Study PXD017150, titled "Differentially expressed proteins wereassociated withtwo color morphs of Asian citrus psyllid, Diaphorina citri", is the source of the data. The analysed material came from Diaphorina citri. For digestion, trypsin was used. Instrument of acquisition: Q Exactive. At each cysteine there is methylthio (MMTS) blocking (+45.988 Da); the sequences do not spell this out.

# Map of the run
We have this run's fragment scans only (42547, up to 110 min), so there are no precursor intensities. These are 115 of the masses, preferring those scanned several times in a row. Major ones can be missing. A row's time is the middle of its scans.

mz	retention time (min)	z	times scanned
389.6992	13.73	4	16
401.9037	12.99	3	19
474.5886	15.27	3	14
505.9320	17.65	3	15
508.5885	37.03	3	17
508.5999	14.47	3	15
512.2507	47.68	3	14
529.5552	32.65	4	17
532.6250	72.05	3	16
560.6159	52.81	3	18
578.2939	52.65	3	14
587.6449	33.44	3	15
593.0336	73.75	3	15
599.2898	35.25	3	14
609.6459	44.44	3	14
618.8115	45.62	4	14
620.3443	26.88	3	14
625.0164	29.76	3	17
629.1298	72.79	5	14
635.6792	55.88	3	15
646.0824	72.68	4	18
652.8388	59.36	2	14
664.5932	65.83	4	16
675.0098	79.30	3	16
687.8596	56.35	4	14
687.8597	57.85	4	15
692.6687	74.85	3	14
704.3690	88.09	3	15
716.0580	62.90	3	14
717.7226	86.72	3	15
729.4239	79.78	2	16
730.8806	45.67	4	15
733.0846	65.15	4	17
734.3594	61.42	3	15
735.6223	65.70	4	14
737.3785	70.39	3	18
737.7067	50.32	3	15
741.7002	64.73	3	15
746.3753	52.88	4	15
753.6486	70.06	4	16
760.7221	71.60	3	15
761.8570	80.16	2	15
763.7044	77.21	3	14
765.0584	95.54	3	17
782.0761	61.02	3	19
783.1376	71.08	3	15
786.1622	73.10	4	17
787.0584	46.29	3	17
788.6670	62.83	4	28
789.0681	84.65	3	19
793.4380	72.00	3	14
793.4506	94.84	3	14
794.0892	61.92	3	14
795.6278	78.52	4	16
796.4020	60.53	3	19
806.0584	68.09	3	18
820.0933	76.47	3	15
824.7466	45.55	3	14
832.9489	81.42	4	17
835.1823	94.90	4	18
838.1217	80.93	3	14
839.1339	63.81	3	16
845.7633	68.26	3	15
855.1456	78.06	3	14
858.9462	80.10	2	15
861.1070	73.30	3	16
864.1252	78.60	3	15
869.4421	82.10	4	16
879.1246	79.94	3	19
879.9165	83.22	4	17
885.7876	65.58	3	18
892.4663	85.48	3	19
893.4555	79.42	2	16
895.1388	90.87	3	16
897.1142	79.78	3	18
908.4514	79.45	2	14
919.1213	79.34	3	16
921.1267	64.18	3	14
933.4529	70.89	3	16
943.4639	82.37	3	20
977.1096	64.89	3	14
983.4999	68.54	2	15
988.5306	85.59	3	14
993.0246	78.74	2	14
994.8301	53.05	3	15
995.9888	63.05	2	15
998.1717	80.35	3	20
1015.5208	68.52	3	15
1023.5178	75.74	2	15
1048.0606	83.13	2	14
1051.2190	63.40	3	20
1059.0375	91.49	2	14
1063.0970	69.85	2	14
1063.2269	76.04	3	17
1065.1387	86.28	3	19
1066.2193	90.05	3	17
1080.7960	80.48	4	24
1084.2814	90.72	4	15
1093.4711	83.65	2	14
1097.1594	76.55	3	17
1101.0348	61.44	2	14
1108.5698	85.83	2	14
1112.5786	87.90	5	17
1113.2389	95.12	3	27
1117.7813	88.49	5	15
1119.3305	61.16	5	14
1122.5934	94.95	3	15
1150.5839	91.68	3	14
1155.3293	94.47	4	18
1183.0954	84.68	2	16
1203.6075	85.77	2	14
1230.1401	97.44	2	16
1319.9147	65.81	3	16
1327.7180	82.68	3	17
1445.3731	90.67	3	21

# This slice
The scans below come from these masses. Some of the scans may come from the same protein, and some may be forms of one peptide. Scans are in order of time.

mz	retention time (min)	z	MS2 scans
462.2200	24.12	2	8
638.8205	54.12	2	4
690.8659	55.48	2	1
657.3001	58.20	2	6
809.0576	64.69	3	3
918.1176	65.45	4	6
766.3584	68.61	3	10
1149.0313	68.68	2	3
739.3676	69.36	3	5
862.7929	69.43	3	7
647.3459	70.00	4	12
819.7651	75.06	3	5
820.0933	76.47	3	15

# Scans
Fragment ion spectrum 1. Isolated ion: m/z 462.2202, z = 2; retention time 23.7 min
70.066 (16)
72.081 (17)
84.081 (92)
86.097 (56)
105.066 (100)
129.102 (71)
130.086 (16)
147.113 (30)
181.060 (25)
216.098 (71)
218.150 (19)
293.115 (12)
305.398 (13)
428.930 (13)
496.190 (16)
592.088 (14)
Candidates:
1) SQLVECAK, secure, 99%
Source protein: Cathepsin F-like (LOC103521262, A0A1S3DM20)
Fragment annotation: immonium K-17 = 84.08; b_2 = 216.10; y_1-18 = 129.10; immonium L/I = 86.10; y_1 = 147.11; y_2 = 218.15; immonium V = 72.08; y_1-17 = 130.09; y_4 = 496.19

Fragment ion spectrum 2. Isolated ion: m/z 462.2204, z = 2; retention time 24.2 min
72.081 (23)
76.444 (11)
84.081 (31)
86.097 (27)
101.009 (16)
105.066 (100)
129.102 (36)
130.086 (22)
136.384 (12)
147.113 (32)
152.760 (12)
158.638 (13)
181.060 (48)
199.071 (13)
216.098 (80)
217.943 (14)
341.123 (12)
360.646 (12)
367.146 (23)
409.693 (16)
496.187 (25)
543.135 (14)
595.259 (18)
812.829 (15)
The same precursor as scan 1. Shared peaks include scan 1's b_2, y_1 and y_4.
Candidates:
1) SQLVECAK, secure, 99%
Source protein: Cathepsin F-like (LOC103521262, A0A1S3DM20)
Fragment annotation: b_2 = 216.10; y_1-18 = 129.10; y_1 = 147.11; immonium K-17 = 84.08; immonium L/I = 86.10; y_4 = 496.19; y_3 = 367.15; immonium V = 72.08; y_1-17 = 130.09; y_5 = 595.26; y_7-18^2 = 409.69; b_2-17 = 199.07

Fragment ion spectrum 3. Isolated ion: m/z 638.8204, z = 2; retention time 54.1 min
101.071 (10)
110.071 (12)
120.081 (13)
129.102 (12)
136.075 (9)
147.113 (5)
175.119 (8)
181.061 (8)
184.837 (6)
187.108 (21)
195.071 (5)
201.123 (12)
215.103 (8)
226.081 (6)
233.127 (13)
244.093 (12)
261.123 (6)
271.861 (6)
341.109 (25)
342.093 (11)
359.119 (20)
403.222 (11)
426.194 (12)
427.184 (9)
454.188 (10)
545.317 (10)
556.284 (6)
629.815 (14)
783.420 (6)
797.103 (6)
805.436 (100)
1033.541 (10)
Candidates:
1) QDDIPYWLAR, secure, 99%
Source protein: a variant or close relative of Cathepsin F-like (LOC103521262, A0A1S3DM20)
Fragment annotation: y_6 = 805.44; b_3-18 = 341.11; b_3 = 359.12; precursor-18^2 = 629.82; int. PY-28 = 233.13; b_2 = 244.09; y_6^2 = 403.22; b_3-17 = 342.09; y_8 = 1033.54; a_1 = 101.07; y_4 = 545.32; b_4-18 = 454.19; immonium Y = 136.08; y_1 = 175.12; int. PY = 261.12; b_2-18 = 226.08

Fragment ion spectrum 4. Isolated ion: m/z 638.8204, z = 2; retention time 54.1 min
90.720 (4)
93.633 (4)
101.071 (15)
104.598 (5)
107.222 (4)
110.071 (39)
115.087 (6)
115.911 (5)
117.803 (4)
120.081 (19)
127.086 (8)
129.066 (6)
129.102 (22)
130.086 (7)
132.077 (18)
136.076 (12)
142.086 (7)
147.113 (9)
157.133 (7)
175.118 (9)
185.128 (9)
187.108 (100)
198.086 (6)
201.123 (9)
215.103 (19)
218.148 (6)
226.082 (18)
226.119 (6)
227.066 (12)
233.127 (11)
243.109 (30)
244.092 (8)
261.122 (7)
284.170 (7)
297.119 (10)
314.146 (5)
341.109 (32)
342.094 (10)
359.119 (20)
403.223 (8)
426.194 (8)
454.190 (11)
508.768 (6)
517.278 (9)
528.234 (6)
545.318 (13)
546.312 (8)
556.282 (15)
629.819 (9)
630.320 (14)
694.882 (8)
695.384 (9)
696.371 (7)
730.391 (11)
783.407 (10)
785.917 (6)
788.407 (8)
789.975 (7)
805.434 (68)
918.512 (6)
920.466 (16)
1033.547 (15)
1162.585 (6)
Same precursor as scan 3 and at about the same time. Shared peaks include scan 3's b_2, b_3, y_1, y_4, y_6, y_6^2 and y_8.
Candidates:
1) QDDIPYWLAR, secure, 99%
Source protein: a variant or close relative of Cathepsin F-like (LOC103521262, A0A1S3DM20)
Fragment annotation: y_6 = 805.43; b_3-18 = 341.11; b_3 = 359.12; b_2-18 = 226.08; y_8 = 1033.55; a_1 = 101.07; precursor-18^2 13C = 630.32; y_4 = 545.32; b_2-17 = 227.07; immonium Y = 136.08; b_4-18 = 454.19; b_3-17 = 342.09; precursor-18^2 = 629.82; y_8^2 = 517.28; y_1 = 175.12; y_6-17 = 788.41; y_6^2 = 403.22; b_2 = 244.09; y_7 = 918.51; y_8-17^2 = 508.77

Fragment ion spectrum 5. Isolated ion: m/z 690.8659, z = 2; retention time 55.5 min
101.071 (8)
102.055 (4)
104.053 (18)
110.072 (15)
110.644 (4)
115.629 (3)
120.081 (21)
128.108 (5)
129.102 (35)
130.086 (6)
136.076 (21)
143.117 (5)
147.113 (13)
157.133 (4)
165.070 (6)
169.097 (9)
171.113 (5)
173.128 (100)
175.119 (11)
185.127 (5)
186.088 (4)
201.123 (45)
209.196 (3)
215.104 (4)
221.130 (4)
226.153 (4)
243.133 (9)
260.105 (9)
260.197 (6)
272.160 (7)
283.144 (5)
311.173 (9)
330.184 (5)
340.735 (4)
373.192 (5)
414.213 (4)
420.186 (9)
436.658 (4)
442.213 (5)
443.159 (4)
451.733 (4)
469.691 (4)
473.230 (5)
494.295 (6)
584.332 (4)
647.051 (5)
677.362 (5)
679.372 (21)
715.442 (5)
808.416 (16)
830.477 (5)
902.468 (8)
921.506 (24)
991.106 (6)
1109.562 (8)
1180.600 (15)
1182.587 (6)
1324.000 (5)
Candidates:
1) SIAGMLEGQYAIK, secure, 99%
Source protein: Cathepsin F-like (LOC103521262, A0A1S3DM20)
Fragment annotation: a_2 = 173.13; b_2 = 201.12; y_1-18 = 129.10; y_8 = 921.51; y_6 = 679.37; immonium Y = 136.08; immonium M = 104.05; y_7 = 808.42; y_11 = 1180.60; y_1 = 147.11; int. AGM = 260.11; int. LE = 243.13; b_4-18 = 311.17; int. GQYA = 420.19; y_10 = 1109.56; immonium Q = 101.07; b_3 = 272.16; y_4 = 494.30; y_1-17 = 130.09; y_2 = 260.20; b_5-18 = 442.21; int. IAGM = 373.19; int. IA = 185.13; int. IA-28 = 157.13; int. GQ = 186.09; immonium E = 102.06

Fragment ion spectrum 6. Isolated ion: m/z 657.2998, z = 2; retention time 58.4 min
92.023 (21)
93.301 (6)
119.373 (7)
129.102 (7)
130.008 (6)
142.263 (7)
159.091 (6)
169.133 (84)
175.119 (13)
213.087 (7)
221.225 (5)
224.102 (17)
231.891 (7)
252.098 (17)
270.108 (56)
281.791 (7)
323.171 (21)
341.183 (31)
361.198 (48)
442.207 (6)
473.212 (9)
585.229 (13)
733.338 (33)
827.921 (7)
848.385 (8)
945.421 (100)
Candidates:
1) DGPVPDAWDWR, secure, 99%
Source protein: Cathepsin F-like (LOC103521262, A0A1S3DM20)
Fragment annotation: y_7 = 945.42; b_3 = 270.11; y_2 = 361.20; y_5 = 733.34; b_3-18 = 252.10; y_1 = 175.12; int. PDAWD = 585.23; y_7^2 = 473.21; int. PD = 213.09; immonium W = 159.09

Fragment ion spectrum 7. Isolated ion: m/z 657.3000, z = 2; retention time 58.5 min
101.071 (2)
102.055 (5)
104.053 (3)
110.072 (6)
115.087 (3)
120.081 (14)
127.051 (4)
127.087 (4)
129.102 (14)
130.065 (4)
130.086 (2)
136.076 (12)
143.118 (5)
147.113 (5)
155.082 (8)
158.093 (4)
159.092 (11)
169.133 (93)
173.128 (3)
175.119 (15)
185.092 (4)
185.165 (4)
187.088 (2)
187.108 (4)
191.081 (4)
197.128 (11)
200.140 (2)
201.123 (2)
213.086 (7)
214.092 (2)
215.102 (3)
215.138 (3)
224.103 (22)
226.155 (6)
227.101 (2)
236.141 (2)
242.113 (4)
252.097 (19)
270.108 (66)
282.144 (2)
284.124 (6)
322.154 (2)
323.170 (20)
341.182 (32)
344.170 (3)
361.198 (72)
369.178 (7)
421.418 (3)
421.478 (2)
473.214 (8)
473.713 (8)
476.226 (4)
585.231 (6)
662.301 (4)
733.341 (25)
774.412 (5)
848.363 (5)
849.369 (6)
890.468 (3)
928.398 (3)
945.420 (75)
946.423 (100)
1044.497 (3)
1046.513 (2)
Same precursor as scan 6 and at about the same time. Shared peaks include that scan's b_3, y_1, y_2, y_5, y_7 and y_7^2.
Candidates:
1) DGPVPDAWDWR, secure, 99%
Source protein: Cathepsin F-like (LOC103521262, A0A1S3DM20)
Fragment annotation: int. PV-28 = 169.13; y_7 = 945.42; y_2 = 361.20; b_3 = 270.11; a_4 = 341.18; y_5 = 733.34; b_3-18 = 252.10; y_1 = 175.12; int. PV = 197.13; immonium W = 159.09; int. GP = 155.08; y_7^2 13C = 473.71; y_7^2 = 473.21; int. PD = 213.09; b_4 = 369.18; int. PDAWD = 585.23; int. PDA = 284.12; y_6 = 848.36; y_1-17 = 158.09; int. GP-28 = 127.09; int. PD-28 = 185.09; y_3 = 476.23; a_3 = 242.11; y_4 = 662.30; y_2-17 = 344.17; y_7-17 = 928.40; y_8 = 1044.50

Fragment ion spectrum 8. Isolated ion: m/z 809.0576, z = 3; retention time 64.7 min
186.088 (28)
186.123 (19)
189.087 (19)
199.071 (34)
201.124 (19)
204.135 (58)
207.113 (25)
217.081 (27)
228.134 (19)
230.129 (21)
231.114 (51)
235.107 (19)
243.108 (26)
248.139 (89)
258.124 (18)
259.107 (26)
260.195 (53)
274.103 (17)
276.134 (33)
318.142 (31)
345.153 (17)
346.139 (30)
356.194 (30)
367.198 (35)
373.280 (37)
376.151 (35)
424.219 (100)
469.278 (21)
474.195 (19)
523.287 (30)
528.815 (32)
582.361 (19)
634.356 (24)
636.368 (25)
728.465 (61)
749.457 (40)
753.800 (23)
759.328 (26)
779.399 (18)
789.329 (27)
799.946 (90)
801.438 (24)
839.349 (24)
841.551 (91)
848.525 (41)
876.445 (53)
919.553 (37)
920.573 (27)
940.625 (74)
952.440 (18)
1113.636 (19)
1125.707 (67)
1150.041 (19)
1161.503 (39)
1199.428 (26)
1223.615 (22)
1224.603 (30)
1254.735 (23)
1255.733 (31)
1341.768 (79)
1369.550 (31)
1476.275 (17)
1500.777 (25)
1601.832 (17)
Candidates:
1) KNDETCSPYDLGHAVLLVGYGK, secure, 99%
Source protein: Cathepsin F-like (LOC103521262, A0A1S3DM20)
Fragment annotation: y_4 = 424.22; y_13 = 1341.77; y_2 = 204.14; y_8 = 848.53; y_7 = 749.46; y_9 = 919.55; y_3 = 367.20; int. PYD = 376.15; y_10^2 = 528.82; b_12 = 1369.55; y_5 = 523.29; b_14^2 = 789.33; b_10 = 1199.43; y_6 = 636.37; y_15^2 = 801.44; b_13^2 = 753.80; b_4-18^2 = 235.11; y_2-18 = 186.12; y_11 = 1113.64

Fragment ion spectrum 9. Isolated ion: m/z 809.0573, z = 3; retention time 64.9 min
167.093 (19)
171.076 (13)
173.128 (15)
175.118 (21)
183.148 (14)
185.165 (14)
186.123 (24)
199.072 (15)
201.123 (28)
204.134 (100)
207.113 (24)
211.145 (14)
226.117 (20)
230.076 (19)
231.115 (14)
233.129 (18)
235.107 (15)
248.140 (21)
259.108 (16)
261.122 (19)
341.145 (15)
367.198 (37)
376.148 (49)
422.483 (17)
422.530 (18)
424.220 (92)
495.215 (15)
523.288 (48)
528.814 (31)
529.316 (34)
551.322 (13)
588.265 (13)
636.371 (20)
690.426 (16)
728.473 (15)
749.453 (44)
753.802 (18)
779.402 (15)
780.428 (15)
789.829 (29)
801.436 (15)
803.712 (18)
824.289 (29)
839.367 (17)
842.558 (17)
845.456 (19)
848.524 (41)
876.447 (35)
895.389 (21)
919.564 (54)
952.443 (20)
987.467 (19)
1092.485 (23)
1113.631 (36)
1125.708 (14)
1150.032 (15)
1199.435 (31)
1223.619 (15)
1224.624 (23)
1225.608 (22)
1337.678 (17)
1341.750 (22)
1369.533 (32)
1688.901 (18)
Same precursor as scan 8 and at about the same time. Recurring here: that scan's y_6, y_7, y_8, y_9, y_10^2, y_11, y_13 and y_15^2.
Candidates:
1) KNDETCSPYDLGHAVLLVGYGK, secure, 99%
Source protein: Cathepsin F-like (LOC103521262, A0A1S3DM20)
Fragment annotation: y_2 = 204.13; y_4 = 424.22; y_9 = 919.56; int. PYD = 376.15; y_5 = 523.29; y_7 = 749.45; y_8 = 848.52; y_3 = 367.20; y_11 = 1113.63; y_10^2 13C = 529.32; b_12 = 1369.53; b_10 = 1199.44; y_10^2 = 528.81; b_7 = 824.29; y_2-18 = 186.12; y_13 = 1341.75; b_16^2 = 895.39; y_6 = 636.37; b_2-17 = 226.12; int. ND = 230.08; int. PY = 261.12; int. PY-28 = 233.13; y_16 = 1688.90; b_13^2 = 753.80; b_4-18^2 = 235.11; y_15^2 = 801.44; b_3-17 = 341.15; b_3-17^2 = 171.08; b_5 = 588.27

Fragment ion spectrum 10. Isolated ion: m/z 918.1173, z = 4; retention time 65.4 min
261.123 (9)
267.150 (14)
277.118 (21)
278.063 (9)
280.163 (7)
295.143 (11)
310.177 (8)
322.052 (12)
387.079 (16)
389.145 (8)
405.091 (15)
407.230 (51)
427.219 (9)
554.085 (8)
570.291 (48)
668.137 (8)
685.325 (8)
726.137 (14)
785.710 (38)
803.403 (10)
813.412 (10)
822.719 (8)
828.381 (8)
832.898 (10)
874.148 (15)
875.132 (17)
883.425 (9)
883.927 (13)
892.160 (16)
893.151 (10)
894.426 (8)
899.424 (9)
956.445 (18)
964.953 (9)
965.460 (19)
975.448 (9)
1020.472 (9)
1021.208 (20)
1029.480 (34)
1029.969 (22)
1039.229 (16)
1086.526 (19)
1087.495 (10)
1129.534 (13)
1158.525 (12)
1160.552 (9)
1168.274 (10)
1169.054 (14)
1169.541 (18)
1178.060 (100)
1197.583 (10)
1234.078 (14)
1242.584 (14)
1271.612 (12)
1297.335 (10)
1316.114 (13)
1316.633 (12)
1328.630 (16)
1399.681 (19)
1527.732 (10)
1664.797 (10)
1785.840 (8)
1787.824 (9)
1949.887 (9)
Candidates:
1) QCSGCDGCFFEPSIEYTHQAGLESEKDYPYK, secure, 99%
Source protein: Cathepsin F-like (LOC103521262, A0A1S3DM20)
Fragment annotation: y_20^2 = 1178.06; y_3 = 407.23; y_4 = 570.29; y_20^3 = 785.71; y_8 = 1029.48; int. FE = 277.12; b_9-18 = 1021.21; y_12 = 1399.68; y_16^2 13C = 965.46; y_20-17^2 = 1169.54; y_16-17^2 = 956.45; b_8-17 = 875.13; y_11 = 1328.63; b_8 = 892.16; b_9 = 1039.23; b_4-17 = 405.09; b_8-18 = 874.15; b_7-17 = 726.14; y_20-18^2 = 1169.05; int. FF-28 = 267.15; y_21-17^2 = 1234.08; y_21^2 = 1242.58; y_22^2 = 1316.11; y_19^2 = 1129.53; y_15^2 13C = 883.93; y_10 = 1271.61; int. GCD = 322.05; y_9 = 1158.53; int. FF = 295.14; b_10-18 = 1168.27; b_11-18 = 1297.34; y_14^2 = 832.90; y_6 = 813.41; y_13 = 1527.73; y_14 = 1664.80; y_15^2 = 883.43; int. EPSI = 427.22; y_16^2 = 964.95; int. YP = 261.12; y_17-18^2 = 1020.47; b_2 = 278.06; y_5 = 685.33; b_5-17 = 554.09; y_2 = 310.18; b_6-18 = 668.14

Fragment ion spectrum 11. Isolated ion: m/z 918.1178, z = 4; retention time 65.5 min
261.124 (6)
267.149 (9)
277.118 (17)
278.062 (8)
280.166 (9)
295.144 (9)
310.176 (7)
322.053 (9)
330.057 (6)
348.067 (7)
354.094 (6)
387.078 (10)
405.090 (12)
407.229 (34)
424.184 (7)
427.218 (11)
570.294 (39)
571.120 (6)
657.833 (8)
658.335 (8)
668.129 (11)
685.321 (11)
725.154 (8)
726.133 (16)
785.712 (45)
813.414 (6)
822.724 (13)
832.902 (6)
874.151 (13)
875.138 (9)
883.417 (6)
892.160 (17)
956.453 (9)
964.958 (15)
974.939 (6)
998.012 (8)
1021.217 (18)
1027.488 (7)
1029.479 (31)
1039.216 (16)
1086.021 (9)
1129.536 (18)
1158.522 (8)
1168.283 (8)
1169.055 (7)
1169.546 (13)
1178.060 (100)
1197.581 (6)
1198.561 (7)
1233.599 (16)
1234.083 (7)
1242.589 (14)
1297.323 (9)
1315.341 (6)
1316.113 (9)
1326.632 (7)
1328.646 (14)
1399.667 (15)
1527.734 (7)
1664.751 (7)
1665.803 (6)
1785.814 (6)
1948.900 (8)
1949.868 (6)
The same precursor as scan 10 and at about the same time. The peaks in common include scan 10's y_14^2, y_15^2, y_16^2, y_19^2, y_20^2, y_20^3, y_21^2 and y_22^2.
Candidates:
1) QCSGCDGCFFEPSIEYTHQAGLESEKDYPYK, secure, 99%
Source protein: Cathepsin F-like (LOC103521262, A0A1S3DM20)
Fragment annotation: y_20^2 = 1178.06; y_20^3 = 785.71; y_4 = 570.29; y_3 = 407.23; y_8 = 1029.48; b_9-18 = 1021.22; y_19^2 = 1129.54; b_8 = 892.16; int. FE = 277.12; b_7-17 = 726.13; b_9 = 1039.22; y_16^2 = 964.96; y_12 = 1399.67; y_21^2 = 1242.59; y_11 = 1328.65; y_20-17^2 = 1169.55; b_8-18 = 874.15; b_4-17 = 405.09; int. EPSI = 427.22; y_5 = 685.32; b_6-18 = 668.13; b_8-17 = 875.14; y_16-17^2 = 956.45; int. GCD = 322.05; int. FF-28 = 267.15; y_18^2 = 1086.02; y_22^2 = 1316.11; b_11-18 = 1297.32; int. FF = 295.14; b_7-18 = 725.15; b_2 = 278.06; b_10-18 = 1168.28; y_9 = 1158.52; y_20-18^2 = 1169.06; y_13 = 1527.73; y_2 = 310.18; b_3-17 = 348.07; int. FFE = 424.18; y_21-17^2 = 1234.08; y_14^2 = 832.90; y_6 = 813.41; int. GCF = 354.09; int. YP = 261.12; y_15^2 = 883.42; b_11 = 1315.34; b_5 = 571.12

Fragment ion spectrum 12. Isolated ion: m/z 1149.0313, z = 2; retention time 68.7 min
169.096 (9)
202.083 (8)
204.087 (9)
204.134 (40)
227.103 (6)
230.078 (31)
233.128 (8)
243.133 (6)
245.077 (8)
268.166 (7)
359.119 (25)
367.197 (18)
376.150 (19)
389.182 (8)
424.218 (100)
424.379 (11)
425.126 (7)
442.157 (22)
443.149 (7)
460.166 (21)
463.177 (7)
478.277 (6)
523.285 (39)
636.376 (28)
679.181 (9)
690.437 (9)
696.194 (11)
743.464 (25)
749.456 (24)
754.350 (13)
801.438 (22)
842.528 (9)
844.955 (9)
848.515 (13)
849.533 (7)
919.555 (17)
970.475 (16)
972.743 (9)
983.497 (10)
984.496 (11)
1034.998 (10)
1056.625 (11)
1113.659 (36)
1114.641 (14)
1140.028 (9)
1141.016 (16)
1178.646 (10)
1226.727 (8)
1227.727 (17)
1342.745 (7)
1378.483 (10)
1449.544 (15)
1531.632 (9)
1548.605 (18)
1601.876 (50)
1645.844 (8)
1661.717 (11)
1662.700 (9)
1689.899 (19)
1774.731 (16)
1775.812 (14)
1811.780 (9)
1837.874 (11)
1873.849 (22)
Compared with scan 9, this peptide measures about 128.10 Da lighter. Recurring here: that scan's y_3, y_4, y_5, y_6, y_7, y_8, y_9 and y_15^2. Moved by the same mass: scan 9's b_5 to 460.17 (b_4 here), b_7 to 696.19 (b_6 here).
Candidates:
1) NDETCSPYDLGHAVLLVGYGK, secure, 99%
Source protein: Cathepsin F-like (LOC103521262, A0A1S3DM20)
Fragment annotation: y_4 = 424.22; y_15 = 1601.88; y_2 = 204.13; y_5 = 523.29; y_11 = 1113.66; b_2 = 230.08; y_6 = 636.38; b_3 = 359.12; y_7 = 749.46; y_15^2 = 801.44; b_17 = 1873.85; b_4-18 = 442.16; b_4 = 460.17; int. PYD = 376.15; y_3 = 367.20; b_14 = 1548.61; y_9 = 919.56; b_13 = 1449.54; y_8 = 848.52; b_6 = 696.19; b_15 = 1661.72; y_17 = 1837.87; y_10 = 1056.63; b_12 = 1378.48; b_6-17 = 679.18; precursor-18^2 = 1140.03; y_16^2 = 844.96; y_12 = 1226.73; a_2 = 202.08; int. DE = 245.08; b_4-17 = 443.15

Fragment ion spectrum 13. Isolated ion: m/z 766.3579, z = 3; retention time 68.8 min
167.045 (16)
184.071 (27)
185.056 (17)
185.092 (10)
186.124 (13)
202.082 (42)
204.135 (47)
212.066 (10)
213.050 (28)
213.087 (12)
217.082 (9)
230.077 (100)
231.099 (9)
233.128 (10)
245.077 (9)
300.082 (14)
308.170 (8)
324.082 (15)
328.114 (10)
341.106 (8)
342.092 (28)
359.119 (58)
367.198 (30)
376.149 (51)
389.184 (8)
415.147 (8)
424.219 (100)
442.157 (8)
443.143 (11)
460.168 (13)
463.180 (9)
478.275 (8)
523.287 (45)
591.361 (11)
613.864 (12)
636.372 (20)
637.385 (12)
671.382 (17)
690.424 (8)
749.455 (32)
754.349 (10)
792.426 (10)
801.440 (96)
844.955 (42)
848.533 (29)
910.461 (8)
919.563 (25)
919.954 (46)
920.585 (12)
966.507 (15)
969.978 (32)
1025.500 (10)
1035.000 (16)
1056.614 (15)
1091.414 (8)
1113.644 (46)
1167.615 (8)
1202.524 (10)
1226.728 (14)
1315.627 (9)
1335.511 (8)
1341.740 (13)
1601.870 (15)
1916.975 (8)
Same neutral mass as scan 12, in a different charge state and at about the same time. Shared peaks include that scan's y_8, y_9, y_10, y_11, y_12, y_15, y_15^2 and y_16^2.
Candidates:
1) NDETCSPYDLGHAVLLVGYGK, secure, 99%
Source protein: Cathepsin F-like (LOC103521262, A0A1S3DM20)
Fragment annotation: b_2 = 230.08; y_4 = 424.22; y_15^2 = 801.44; b_3 = 359.12; int. PYD = 376.15; y_2 = 204.14; y_11 = 1113.64; y_5 = 523.29; y_16^2 = 844.96; a_2 = 202.08; y_7 = 749.46; y_18^2 = 969.98; y_3 = 367.20; y_8 = 848.53; b_2-17 = 213.05; b_3-17 = 342.09; y_9 = 919.56; y_6 = 636.37; y_13^2 = 671.38; y_10 = 1056.61; y_15 = 1601.87; y_12 = 1226.73; b_4 = 460.17; y_2-18 = 186.12; y_12^2 = 613.86; int. ET-18 = 213.09; b_4-17 = 443.14; b_2-18 = 212.07; y_15-18^2 = 792.43; int. SP = 185.09; y_19-18^2 = 1025.50; int. DE-28 = 217.08; int. ET = 231.10; int. DE = 245.08; int. SPYD = 463.18; int. LGH = 308.17; b_4-18 = 442.16; b_3-18 = 341.11

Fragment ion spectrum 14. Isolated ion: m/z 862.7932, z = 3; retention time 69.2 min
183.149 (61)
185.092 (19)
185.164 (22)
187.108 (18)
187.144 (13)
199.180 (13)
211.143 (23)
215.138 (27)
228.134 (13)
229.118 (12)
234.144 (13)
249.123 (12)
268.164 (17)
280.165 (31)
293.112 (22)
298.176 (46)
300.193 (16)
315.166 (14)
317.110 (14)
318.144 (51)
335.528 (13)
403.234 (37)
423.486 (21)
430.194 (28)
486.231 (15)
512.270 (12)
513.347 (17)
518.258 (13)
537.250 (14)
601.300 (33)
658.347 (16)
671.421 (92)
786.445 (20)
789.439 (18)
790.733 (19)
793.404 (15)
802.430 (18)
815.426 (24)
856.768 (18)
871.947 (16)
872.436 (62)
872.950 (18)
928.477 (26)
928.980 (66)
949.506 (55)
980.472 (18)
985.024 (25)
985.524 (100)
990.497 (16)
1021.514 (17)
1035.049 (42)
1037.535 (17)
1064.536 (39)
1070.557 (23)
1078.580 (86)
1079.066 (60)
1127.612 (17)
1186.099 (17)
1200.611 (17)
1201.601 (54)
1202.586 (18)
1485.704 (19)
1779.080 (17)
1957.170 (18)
Candidates:
1) YGPLSVLLNSDLIHDYN[+0.9840]GTPIRK, secure, 99%
Source protein: Cathepsin F-like (LOC103521262, A0A1S3DM20)
Fragment annotation: y_17^2 = 985.52; y_6 = 671.42; y_19^2 = 1078.58; y_16^2 = 928.98; y_15^2 = 872.44; int. PL-28 = 183.15; y_8 = 949.51; y_10 = 1201.60; b_3 = 318.14; int. PLS = 298.18; y_18^2 = 1035.05; y_9 = 1064.54; y_10^2 = 601.30; int. PLS-18 = 280.17; int. LNSD = 430.19; y_14^2 = 815.43; int. PL = 211.14; y_7 = 786.45; int. SV = 187.11; y_4 = 513.35; int. GPL = 268.16; int. LSV = 300.19; int. LNS = 315.17; int. NSD = 317.11; int. LN = 228.13; b_5 = 518.26; int. DL = 229.12

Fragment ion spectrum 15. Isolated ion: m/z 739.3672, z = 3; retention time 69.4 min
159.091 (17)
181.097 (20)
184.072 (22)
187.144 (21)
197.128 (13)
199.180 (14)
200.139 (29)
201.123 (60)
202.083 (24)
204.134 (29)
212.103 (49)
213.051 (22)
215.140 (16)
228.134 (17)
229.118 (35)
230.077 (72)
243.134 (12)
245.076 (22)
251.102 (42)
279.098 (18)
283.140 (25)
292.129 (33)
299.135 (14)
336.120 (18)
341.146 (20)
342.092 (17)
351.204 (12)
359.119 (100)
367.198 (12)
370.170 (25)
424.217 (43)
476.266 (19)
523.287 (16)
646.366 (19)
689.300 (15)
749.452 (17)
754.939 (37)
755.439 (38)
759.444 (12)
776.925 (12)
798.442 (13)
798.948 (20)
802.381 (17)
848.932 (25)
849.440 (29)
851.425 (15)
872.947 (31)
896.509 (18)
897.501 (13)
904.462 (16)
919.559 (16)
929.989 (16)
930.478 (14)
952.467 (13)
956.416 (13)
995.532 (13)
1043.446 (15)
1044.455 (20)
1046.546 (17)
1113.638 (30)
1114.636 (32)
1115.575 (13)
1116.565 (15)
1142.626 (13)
Candidates:
1) NDEICSPNAIGHAVLLVGYGK, secure, 99%
Source protein: a variant or close relative of Cathepsin F-like (LOC103521262, A0A1S3DM20)
Fragment annotation: b_3 = 359.12; b_2 = 230.08; y_4 = 424.22; y_15^2 13C = 755.44; y_15^2 = 754.94; y_11 13C = 1114.64; y_17^2 = 872.95; y_11 = 1113.64; y_2 = 204.13; int. SPNA = 370.17; int. PNA = 283.14; a_2 = 202.08; b_2-17 = 213.05; y_16^2 13C = 798.95; y_7 = 749.45; b_3-17 = 342.09; y_5 = 523.29; y_9 = 919.56; int. SPN = 299.14; y_16^2 = 798.44; y_3 = 367.20

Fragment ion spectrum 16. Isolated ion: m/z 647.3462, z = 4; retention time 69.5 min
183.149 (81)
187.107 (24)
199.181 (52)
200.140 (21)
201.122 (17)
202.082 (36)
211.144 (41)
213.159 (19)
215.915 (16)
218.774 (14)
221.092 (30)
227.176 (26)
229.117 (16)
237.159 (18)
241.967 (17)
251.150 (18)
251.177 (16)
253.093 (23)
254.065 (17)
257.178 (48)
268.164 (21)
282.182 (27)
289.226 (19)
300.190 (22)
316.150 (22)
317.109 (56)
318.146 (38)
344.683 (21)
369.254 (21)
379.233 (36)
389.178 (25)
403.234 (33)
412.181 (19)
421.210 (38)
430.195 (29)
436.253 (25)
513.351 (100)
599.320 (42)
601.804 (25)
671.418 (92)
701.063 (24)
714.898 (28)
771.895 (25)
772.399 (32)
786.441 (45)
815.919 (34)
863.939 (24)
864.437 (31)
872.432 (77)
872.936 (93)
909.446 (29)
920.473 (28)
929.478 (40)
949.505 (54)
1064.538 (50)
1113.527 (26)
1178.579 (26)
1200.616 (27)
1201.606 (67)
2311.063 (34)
Same neutral mass as scan 14, in a different charge state and at about the same time. Recurring here: that scan's b_3, y_4, y_6, y_7, y_8, y_9, y_10 and y_15^2.
Candidates:
1) YGPLSVLLNSDLIHDYN[+0.9840]GTPIRK, probable, 90%
Source protein: Cathepsin F-like (LOC103521262, A0A1S3DM20)
Fragment annotation: y_4 = 513.35; y_15^2 13C = 872.94; y_6 = 671.42; y_15^2 = 872.43; y_10 = 1201.61; int. NSD = 317.11; y_8 = 949.51; y_9 = 1064.54; y_4^2 = 257.18; y_7 = 786.44; b_6-18 = 599.32; b_3 = 318.15; y_13^2 13C = 772.40; y_15-17^2 13C = 864.44; b_2 = 221.09; int. LNSD = 430.20; y_16-17^2 = 920.47; int. LSV-18 = 282.18; y_13^2 = 771.90; y_15-17^2 = 863.94; int. LSV = 300.19; int. SDL = 316.15; int. GPL = 268.16; y_3-17^2 = 200.14

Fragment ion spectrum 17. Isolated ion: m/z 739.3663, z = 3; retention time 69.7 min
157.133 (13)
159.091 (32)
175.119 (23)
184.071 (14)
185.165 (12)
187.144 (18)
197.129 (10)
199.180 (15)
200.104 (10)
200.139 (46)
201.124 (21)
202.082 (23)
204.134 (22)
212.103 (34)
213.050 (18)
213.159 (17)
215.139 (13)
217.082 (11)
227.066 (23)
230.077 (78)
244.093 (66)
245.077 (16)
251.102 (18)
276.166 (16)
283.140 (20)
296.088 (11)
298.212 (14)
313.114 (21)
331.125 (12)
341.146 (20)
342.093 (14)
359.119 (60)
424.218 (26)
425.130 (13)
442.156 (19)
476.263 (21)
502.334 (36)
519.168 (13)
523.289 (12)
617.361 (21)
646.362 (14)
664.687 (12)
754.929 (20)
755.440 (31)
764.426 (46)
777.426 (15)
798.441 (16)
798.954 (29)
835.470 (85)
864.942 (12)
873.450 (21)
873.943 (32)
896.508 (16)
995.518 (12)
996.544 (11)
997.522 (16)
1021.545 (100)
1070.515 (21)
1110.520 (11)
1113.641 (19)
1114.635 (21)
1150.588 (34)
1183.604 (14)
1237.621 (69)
Same precursor as scan 15 and at about the same time. Recurring here: scan 15's b_2, b_3, y_2, y_4, y_5, y_11, y_15^2 and y_16^2.
Candidates:
1) NDEICSPNAIGHAVLLVGYGK, probable, 90%
Source protein: a variant or close relative of Cathepsin F-like (LOC103521262, A0A1S3DM20)
Fragment annotation: b_2 = 230.08; b_3 = 359.12; y_4 = 424.22; a_2 = 202.08; y_2 = 204.13; y_11 13C = 1114.64; int. PNA = 283.14; y_15^2 = 754.93; y_11 = 1113.64; b_2-17 = 213.05; y_16^2 = 798.44; b_3-17 = 342.09; y_5 = 523.29; a_3 = 331.13

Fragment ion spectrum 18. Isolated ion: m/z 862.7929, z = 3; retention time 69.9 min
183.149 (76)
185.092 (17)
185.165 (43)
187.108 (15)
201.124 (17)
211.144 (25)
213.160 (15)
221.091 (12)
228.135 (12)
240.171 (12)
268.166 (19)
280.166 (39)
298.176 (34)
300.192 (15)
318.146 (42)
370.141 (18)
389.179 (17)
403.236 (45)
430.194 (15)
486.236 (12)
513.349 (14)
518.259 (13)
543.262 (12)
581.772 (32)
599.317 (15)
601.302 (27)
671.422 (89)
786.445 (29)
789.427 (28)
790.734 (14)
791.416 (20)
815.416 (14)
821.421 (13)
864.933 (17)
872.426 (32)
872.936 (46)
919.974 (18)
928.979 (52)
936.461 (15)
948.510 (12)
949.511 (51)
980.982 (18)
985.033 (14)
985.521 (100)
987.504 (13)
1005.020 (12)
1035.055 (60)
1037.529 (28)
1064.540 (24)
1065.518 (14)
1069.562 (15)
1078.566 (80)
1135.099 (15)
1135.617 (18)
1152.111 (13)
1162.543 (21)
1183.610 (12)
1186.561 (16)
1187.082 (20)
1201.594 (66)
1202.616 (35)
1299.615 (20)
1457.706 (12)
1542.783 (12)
The same precursor as scan 14. The peaks in common include that scan's y_10, y_10^2, y_14^2, y_15^2, y_16^2, y_17^2, y_18^2 and y_19^2.
Candidates:
1) YGPLSVLLNSDLIHDYN[+0.9840]GTPIRK, secure, 99%
Source protein: Cathepsin F-like (LOC103521262, A0A1S3DM20)
Fragment annotation: y_17^2 = 985.52; y_6 = 671.42; y_19^2 = 1078.57; int. PL-28 = 183.15; y_10 = 1201.59; y_18^2 = 1035.06; y_16^2 = 928.98; y_8 = 949.51; int. VL-28 = 185.17; b_3 = 318.15; int. PLS-18 = 280.17; int. PLS = 298.18; y_15^2 = 872.43; y_7 = 786.45; y_21^3 = 789.43; y_10^2 = 601.30; int. PL = 211.14; y_9 = 1064.54; int. GPL = 268.17; y_16-18^2 = 919.97; int. LS = 201.12; b_6-18 = 599.32; y_20^2 = 1135.10; int. LSV = 300.19; y_19-18^2 = 1069.56; int. SV = 187.11; int. LNSD = 430.19; int. VL = 213.16; y_4 = 513.35; y_14^2 = 815.42; b_5 = 518.26; y_13 = 1542.78; int. LN = 228.14; b_2 = 221.09

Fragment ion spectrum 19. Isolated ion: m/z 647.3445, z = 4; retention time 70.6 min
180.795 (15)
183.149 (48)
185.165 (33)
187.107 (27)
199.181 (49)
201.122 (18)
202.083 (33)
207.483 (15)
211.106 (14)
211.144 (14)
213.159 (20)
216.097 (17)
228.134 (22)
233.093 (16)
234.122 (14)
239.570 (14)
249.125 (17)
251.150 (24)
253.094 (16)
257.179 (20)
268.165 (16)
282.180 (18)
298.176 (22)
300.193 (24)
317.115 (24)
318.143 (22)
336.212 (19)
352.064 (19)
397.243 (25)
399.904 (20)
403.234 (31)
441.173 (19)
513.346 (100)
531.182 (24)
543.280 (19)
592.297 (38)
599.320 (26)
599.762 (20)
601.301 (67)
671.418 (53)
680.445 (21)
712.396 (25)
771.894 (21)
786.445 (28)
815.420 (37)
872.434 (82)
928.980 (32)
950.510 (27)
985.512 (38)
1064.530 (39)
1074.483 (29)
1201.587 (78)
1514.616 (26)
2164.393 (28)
Same precursor as scan 16. Shared peaks include scan 16's y_4, y_4^2, y_6, y_7, y_9, y_10, y_13^2 and y_15^2.
Candidates:
1) YGPLSVLLNSDLIHDYN[+0.9840]GTPIRK, secure, 99%
Source protein: Cathepsin F-like (LOC103521262, A0A1S3DM20)
Fragment annotation: y_4 = 513.35; y_15^2 = 872.43; y_10 = 1201.59; y_10^2 = 601.30; y_6 = 671.42; int. PL-28 = 183.15; y_9 = 1064.53; y_10-18^2 = 592.30; y_17^2 = 985.51; y_14^2 = 815.42; int. NS = 202.08; int. VL-28 = 185.17; y_16^2 = 928.98; y_7 = 786.45; int. SV = 187.11; b_6-18 = 599.32; int. PLSV = 397.24; b_7-18 = 712.40; int. HDYN[+0.9840] = 531.18; int. IH = 251.15; int. LSV = 300.19; int. LN = 228.13; b_3 = 318.14; int. PLS = 298.18; y_13^2 = 771.89; y_4^2 = 257.18; int. VL = 213.16; y_6^2 = 336.21; int. LSV-18 = 282.18; int. LS = 201.12; int. GPL = 268.17; int. HD = 253.09; int. PL = 211.14

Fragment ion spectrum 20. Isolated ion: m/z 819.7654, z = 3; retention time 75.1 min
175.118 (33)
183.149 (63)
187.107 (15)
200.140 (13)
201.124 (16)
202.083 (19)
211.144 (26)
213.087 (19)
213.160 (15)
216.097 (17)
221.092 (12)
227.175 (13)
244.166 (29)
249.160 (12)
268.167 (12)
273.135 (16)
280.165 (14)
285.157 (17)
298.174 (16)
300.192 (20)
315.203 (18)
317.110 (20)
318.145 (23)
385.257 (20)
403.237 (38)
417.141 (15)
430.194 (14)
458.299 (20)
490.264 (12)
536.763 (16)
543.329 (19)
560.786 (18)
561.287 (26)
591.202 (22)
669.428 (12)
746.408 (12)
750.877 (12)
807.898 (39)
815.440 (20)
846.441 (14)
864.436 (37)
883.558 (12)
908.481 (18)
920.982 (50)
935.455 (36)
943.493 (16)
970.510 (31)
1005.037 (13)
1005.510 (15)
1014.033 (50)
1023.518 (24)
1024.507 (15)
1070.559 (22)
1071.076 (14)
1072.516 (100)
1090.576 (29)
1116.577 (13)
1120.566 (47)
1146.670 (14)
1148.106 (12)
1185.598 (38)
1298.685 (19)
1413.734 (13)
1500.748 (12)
Compared with scan 19, the neutral mass is about 129.07 Da lighter. Shared peaks include that scan's b_3. Moved by the same mass, divided by the ion's charge: scan 19's y_9 to 935.46 (y_8 here), y_10 to 1072.52 (y_9 here), y_10^2 to 536.76 (y_9^2 here), y_14^2 to 750.88 (y_13^2 here), y_15^2 to 807.90 (y_14^2 here).
Candidates:
1) YGPLSVLLNSDLIHDYNGTPIR, secure, 99%
Source protein: Cathepsin F-like (LOC103521262, A0A1S3DM20)
Fragment annotation: y_9 = 1072.52; int. PL-28 = 183.15; y_16^2 = 920.98; y_18^2 = 1014.03; y_14^2 = 807.90; y_10 = 1185.60; y_15^2 = 864.44; y_8 = 935.46; y_1 = 175.12; y_17^2 = 970.51; int. PL = 211.14; b_3 = 318.15; y_19^2 = 1070.56; int. NSD = 317.11; y_3 = 385.26; int. LSV = 300.19; y_11 = 1298.69; int. NS = 202.08; y_5 = 543.33; y_9^2 = 536.76; int. LS = 201.12; int. PLS = 298.17; y_18-17^2 = 1005.51; int. SV = 187.11; int. VL = 213.16; int. PLS-18 = 280.17; int. LNSD = 430.19; int. LL = 227.18; y_18-18^2 = 1005.04; int. GPL = 268.17; b_2 = 221.09; y_20^3 = 746.41; y_13 = 1500.75; y_13^2 = 750.88

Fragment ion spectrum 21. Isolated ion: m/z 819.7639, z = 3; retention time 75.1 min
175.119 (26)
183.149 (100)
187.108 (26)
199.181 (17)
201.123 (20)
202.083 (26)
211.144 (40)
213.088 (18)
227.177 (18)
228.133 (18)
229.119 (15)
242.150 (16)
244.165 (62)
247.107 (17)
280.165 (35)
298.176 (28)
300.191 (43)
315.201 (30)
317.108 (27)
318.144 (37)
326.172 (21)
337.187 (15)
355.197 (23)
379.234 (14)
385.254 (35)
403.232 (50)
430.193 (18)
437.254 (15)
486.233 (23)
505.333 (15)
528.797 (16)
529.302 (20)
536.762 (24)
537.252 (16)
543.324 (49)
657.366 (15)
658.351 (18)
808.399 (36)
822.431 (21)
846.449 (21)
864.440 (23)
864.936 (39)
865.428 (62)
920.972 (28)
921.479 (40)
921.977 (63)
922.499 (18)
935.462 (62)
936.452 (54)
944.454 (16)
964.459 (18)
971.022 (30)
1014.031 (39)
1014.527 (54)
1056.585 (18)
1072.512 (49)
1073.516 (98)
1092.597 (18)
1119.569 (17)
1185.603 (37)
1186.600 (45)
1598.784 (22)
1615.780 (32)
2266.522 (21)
Same precursor as scan 20 and at about the same time. Shared peaks include that scan's y_5, y_8, y_9, y_9^2, y_10, y_15^2, y_16^2 and y_18^2.
Candidates:
1) YGPLSVLLNSDLIHDYNGTPIR, secure, 99%
Source protein: Cathepsin F-like (LOC103521262, A0A1S3DM20)
Fragment annotation: y_16^2 13C2 = 921.98; y_8 = 935.46; y_18^2 13C = 1014.53; y_9 = 1072.51; y_5 = 543.32; y_10 13C = 1186.60; int. LSV = 300.19; y_16^2 13C = 921.48; y_18^2 = 1014.03; y_15^2 13C = 864.94; y_10 = 1185.60; b_3 = 318.14; int. PLS-18 = 280.17; y_3 = 385.25; y_16^2 = 920.97; int. PLS = 298.18; int. NSD = 317.11; y_1 = 175.12; y_9^2 = 536.76; int. GPLS = 355.20; y_15^2 = 864.44; int. LNSD = 430.19; y_6 = 657.37

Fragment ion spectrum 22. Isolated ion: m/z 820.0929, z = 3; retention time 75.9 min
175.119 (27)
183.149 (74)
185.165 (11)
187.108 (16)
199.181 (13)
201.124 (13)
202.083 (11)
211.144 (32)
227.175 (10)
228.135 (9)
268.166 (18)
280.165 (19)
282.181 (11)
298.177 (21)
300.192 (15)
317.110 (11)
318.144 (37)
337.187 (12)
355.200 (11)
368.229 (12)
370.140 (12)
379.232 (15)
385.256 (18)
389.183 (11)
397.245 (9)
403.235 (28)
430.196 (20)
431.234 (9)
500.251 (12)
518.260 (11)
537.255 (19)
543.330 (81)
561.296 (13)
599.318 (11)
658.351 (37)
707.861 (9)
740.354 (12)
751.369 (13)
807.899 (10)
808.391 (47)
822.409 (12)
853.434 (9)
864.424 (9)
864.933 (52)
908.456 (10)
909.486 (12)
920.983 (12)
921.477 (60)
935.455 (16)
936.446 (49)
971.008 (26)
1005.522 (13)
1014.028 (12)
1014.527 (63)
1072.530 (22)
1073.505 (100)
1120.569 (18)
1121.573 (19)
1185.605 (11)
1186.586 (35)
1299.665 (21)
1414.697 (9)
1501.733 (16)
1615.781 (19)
Against scan 20, this peptide measures about 0.98 Da heavier. The peaks in common include scan 20's b_3, y_1, y_3 and y_5. Shifted by that mass, divided by the ion's charge: scan 20's y_8 to 936.45, y_9 to 1073.51, y_9^2 to 537.26, y_10 to 1186.59, y_11 to 1299.67.
Candidates:
1) YGPLSVLLNSDLIHDYN[+0.9840]GTPIR, secure, 99%
Source protein: Cathepsin F-like (LOC103521262, A0A1S3DM20)
Fragment annotation: y_9 = 1073.51; y_5 = 543.33; int. PL-28 = 183.15; y_18^2 = 1014.53; y_16^2 = 921.48; y_15^2 = 864.93; y_8 = 936.45; y_14^2 = 808.39; y_6 = 658.35; b_3 = 318.14; y_10 = 1186.59; int. PL = 211.14; a_4 = 403.24; y_1 = 175.12; y_17^2 = 971.01; y_11 = 1299.67; int. PLS = 298.18; int. LNSD = 430.20; y_14 = 1615.78; y_9^2 = 537.26; int. PLS-18 = 280.17; y_3 = 385.26; int. GPL = 268.17; int. SV = 187.11; y_13 = 1501.73; int. LSV = 300.19; y_18-18^2 = 1005.52; int. LL-28 = 199.18; y_13^2 = 751.37; int. LS = 201.12; y_3-17 = 368.23; b_5-18 = 500.25; b_5 = 518.26; b_6-18 = 599.32; int. LSV-18 = 282.18; int. GPLS = 355.20; int. NSD = 317.11; int. NS = 202.08; int. LL = 227.18; b_4 = 431.23; int. PLSV = 397.25; int. LN = 228.14; y_12^2 = 707.86; y_12 = 1414.70

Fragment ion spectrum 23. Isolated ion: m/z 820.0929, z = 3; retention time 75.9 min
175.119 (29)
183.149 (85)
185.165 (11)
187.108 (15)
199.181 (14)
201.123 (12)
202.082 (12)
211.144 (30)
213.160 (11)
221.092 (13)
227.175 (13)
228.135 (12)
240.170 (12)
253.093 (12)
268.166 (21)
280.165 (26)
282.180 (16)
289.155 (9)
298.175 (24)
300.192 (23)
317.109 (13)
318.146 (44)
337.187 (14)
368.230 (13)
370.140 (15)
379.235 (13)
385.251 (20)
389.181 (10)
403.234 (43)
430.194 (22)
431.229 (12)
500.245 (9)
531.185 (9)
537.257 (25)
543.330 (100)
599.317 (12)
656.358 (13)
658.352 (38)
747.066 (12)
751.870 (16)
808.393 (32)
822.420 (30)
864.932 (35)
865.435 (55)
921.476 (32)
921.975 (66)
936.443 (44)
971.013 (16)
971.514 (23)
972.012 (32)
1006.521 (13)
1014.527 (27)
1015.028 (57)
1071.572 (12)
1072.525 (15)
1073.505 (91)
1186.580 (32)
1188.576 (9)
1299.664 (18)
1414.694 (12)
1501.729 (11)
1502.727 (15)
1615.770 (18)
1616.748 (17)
The same precursor as scan 22 and at about the same time. Shared peaks include scan 22's y_12, y_13, y_14, y_14^2, y_15^2, y_16^2, y_17^2 and y_18^2.
Candidates:
1) YGPLSVLLNSDLIHDYN[+0.9840]GTPIR, secure, 99%
Source protein: Cathepsin F-like (LOC103521262, A0A1S3DM20)
Fragment annotation: y_5 = 543.33; y_9 = 1073.51; int. PL-28 = 183.15; y_16^2 13C = 921.98; y_18^2 13C = 1015.03; y_15^2 13C = 865.44; y_8 = 936.44; b_3 = 318.15; a_4 = 403.23; y_6 = 658.35; y_15^2 = 864.93; y_10 = 1186.58; y_14^2 = 808.39; y_16^2 = 921.48; y_17^2 13C2 = 972.01; int. PL = 211.14; y_1 = 175.12; y_18^2 = 1014.53; int. PLS-18 = 280.17; y_9^2 = 537.26; int. PLS = 298.18; int. LSV = 300.19; y_17^2 13C = 971.51; int. LNSD = 430.19; int. GPL = 268.17; y_3 = 385.25; y_14 = 1615.77; y_11 = 1299.66; int. LSV-18 = 282.18; y_17^2 = 971.01; int. SV = 187.11; y_13 13C = 1502.73; int. LL-28 = 199.18; int. NSD = 317.11; int. LL = 227.18; b_2 = 221.09; y_3-17 = 368.23; int. NS = 202.08; int. HD = 253.09; int. LS = 201.12; b_4 = 431.23; y_12 = 1414.69; b_6-18 = 599.32; int. LN = 228.14; int. VL-28 = 185.17; int. VL = 213.16; y_13 = 1501.73; b_5-18 = 500.25; int. HDYN[+0.9840] = 531.19

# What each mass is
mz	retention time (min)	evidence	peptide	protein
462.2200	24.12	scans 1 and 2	SQLVECAK	Cathepsin F-like (A0A1S3DM20)
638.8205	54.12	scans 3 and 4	QDDIPYWLAR	a variant or close relative of Cathepsin F-like (A0A1S3DM20)
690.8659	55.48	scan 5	SIAGMLEGQYAIK	Cathepsin F-like (A0A1S3DM20)
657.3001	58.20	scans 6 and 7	DGPVPDAWDWR	Cathepsin F-like (A0A1S3DM20)
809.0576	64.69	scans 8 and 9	KNDETCSPYDLGHAVLLVGYGK	Cathepsin F-like (A0A1S3DM20)
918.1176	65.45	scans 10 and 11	QCSGCDGCFFEPSIEYTHQAGLESEKDYPYK	Cathepsin F-like (A0A1S3DM20)
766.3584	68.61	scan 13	NDETCSPYDLGHAVLLVGYGK	Cathepsin F-like (A0A1S3DM20)
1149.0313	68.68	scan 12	NDETCSPYDLGHAVLLVGYGK	Cathepsin F-like (A0A1S3DM20)
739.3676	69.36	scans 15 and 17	NDEICSPNAIGHAVLLVGYGK	a variant or close relative of Cathepsin F-like (A0A1S3DM20)
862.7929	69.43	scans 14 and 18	YGPLSVLLNSDLIHDYN[+0.9840]GTPIRK	Cathepsin F-like (A0A1S3DM20)
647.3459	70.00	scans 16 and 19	YGPLSVLLNSDLIHDYN[+0.9840]GTPIRK	Cathepsin F-like (A0A1S3DM20)
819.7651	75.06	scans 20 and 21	YGPLSVLLNSDLIHDYNGTPIR	Cathepsin F-like (A0A1S3DM20)
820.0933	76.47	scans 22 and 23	YGPLSVLLNSDLIHDYN[+0.9840]GTPIR	Cathepsin F-like (A0A1S3DM20)

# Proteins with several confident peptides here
- Scans 1, 2, 3, 4, 5, 6, 7, 8, 9, 10, 11, 12, 13, 14, 15, 16, 17, 18, 19, 20, 21, 22 and 23: 10 peptides of Cathepsin F-like (LOC103521262, A0A1S3DM20) or of its close relatives.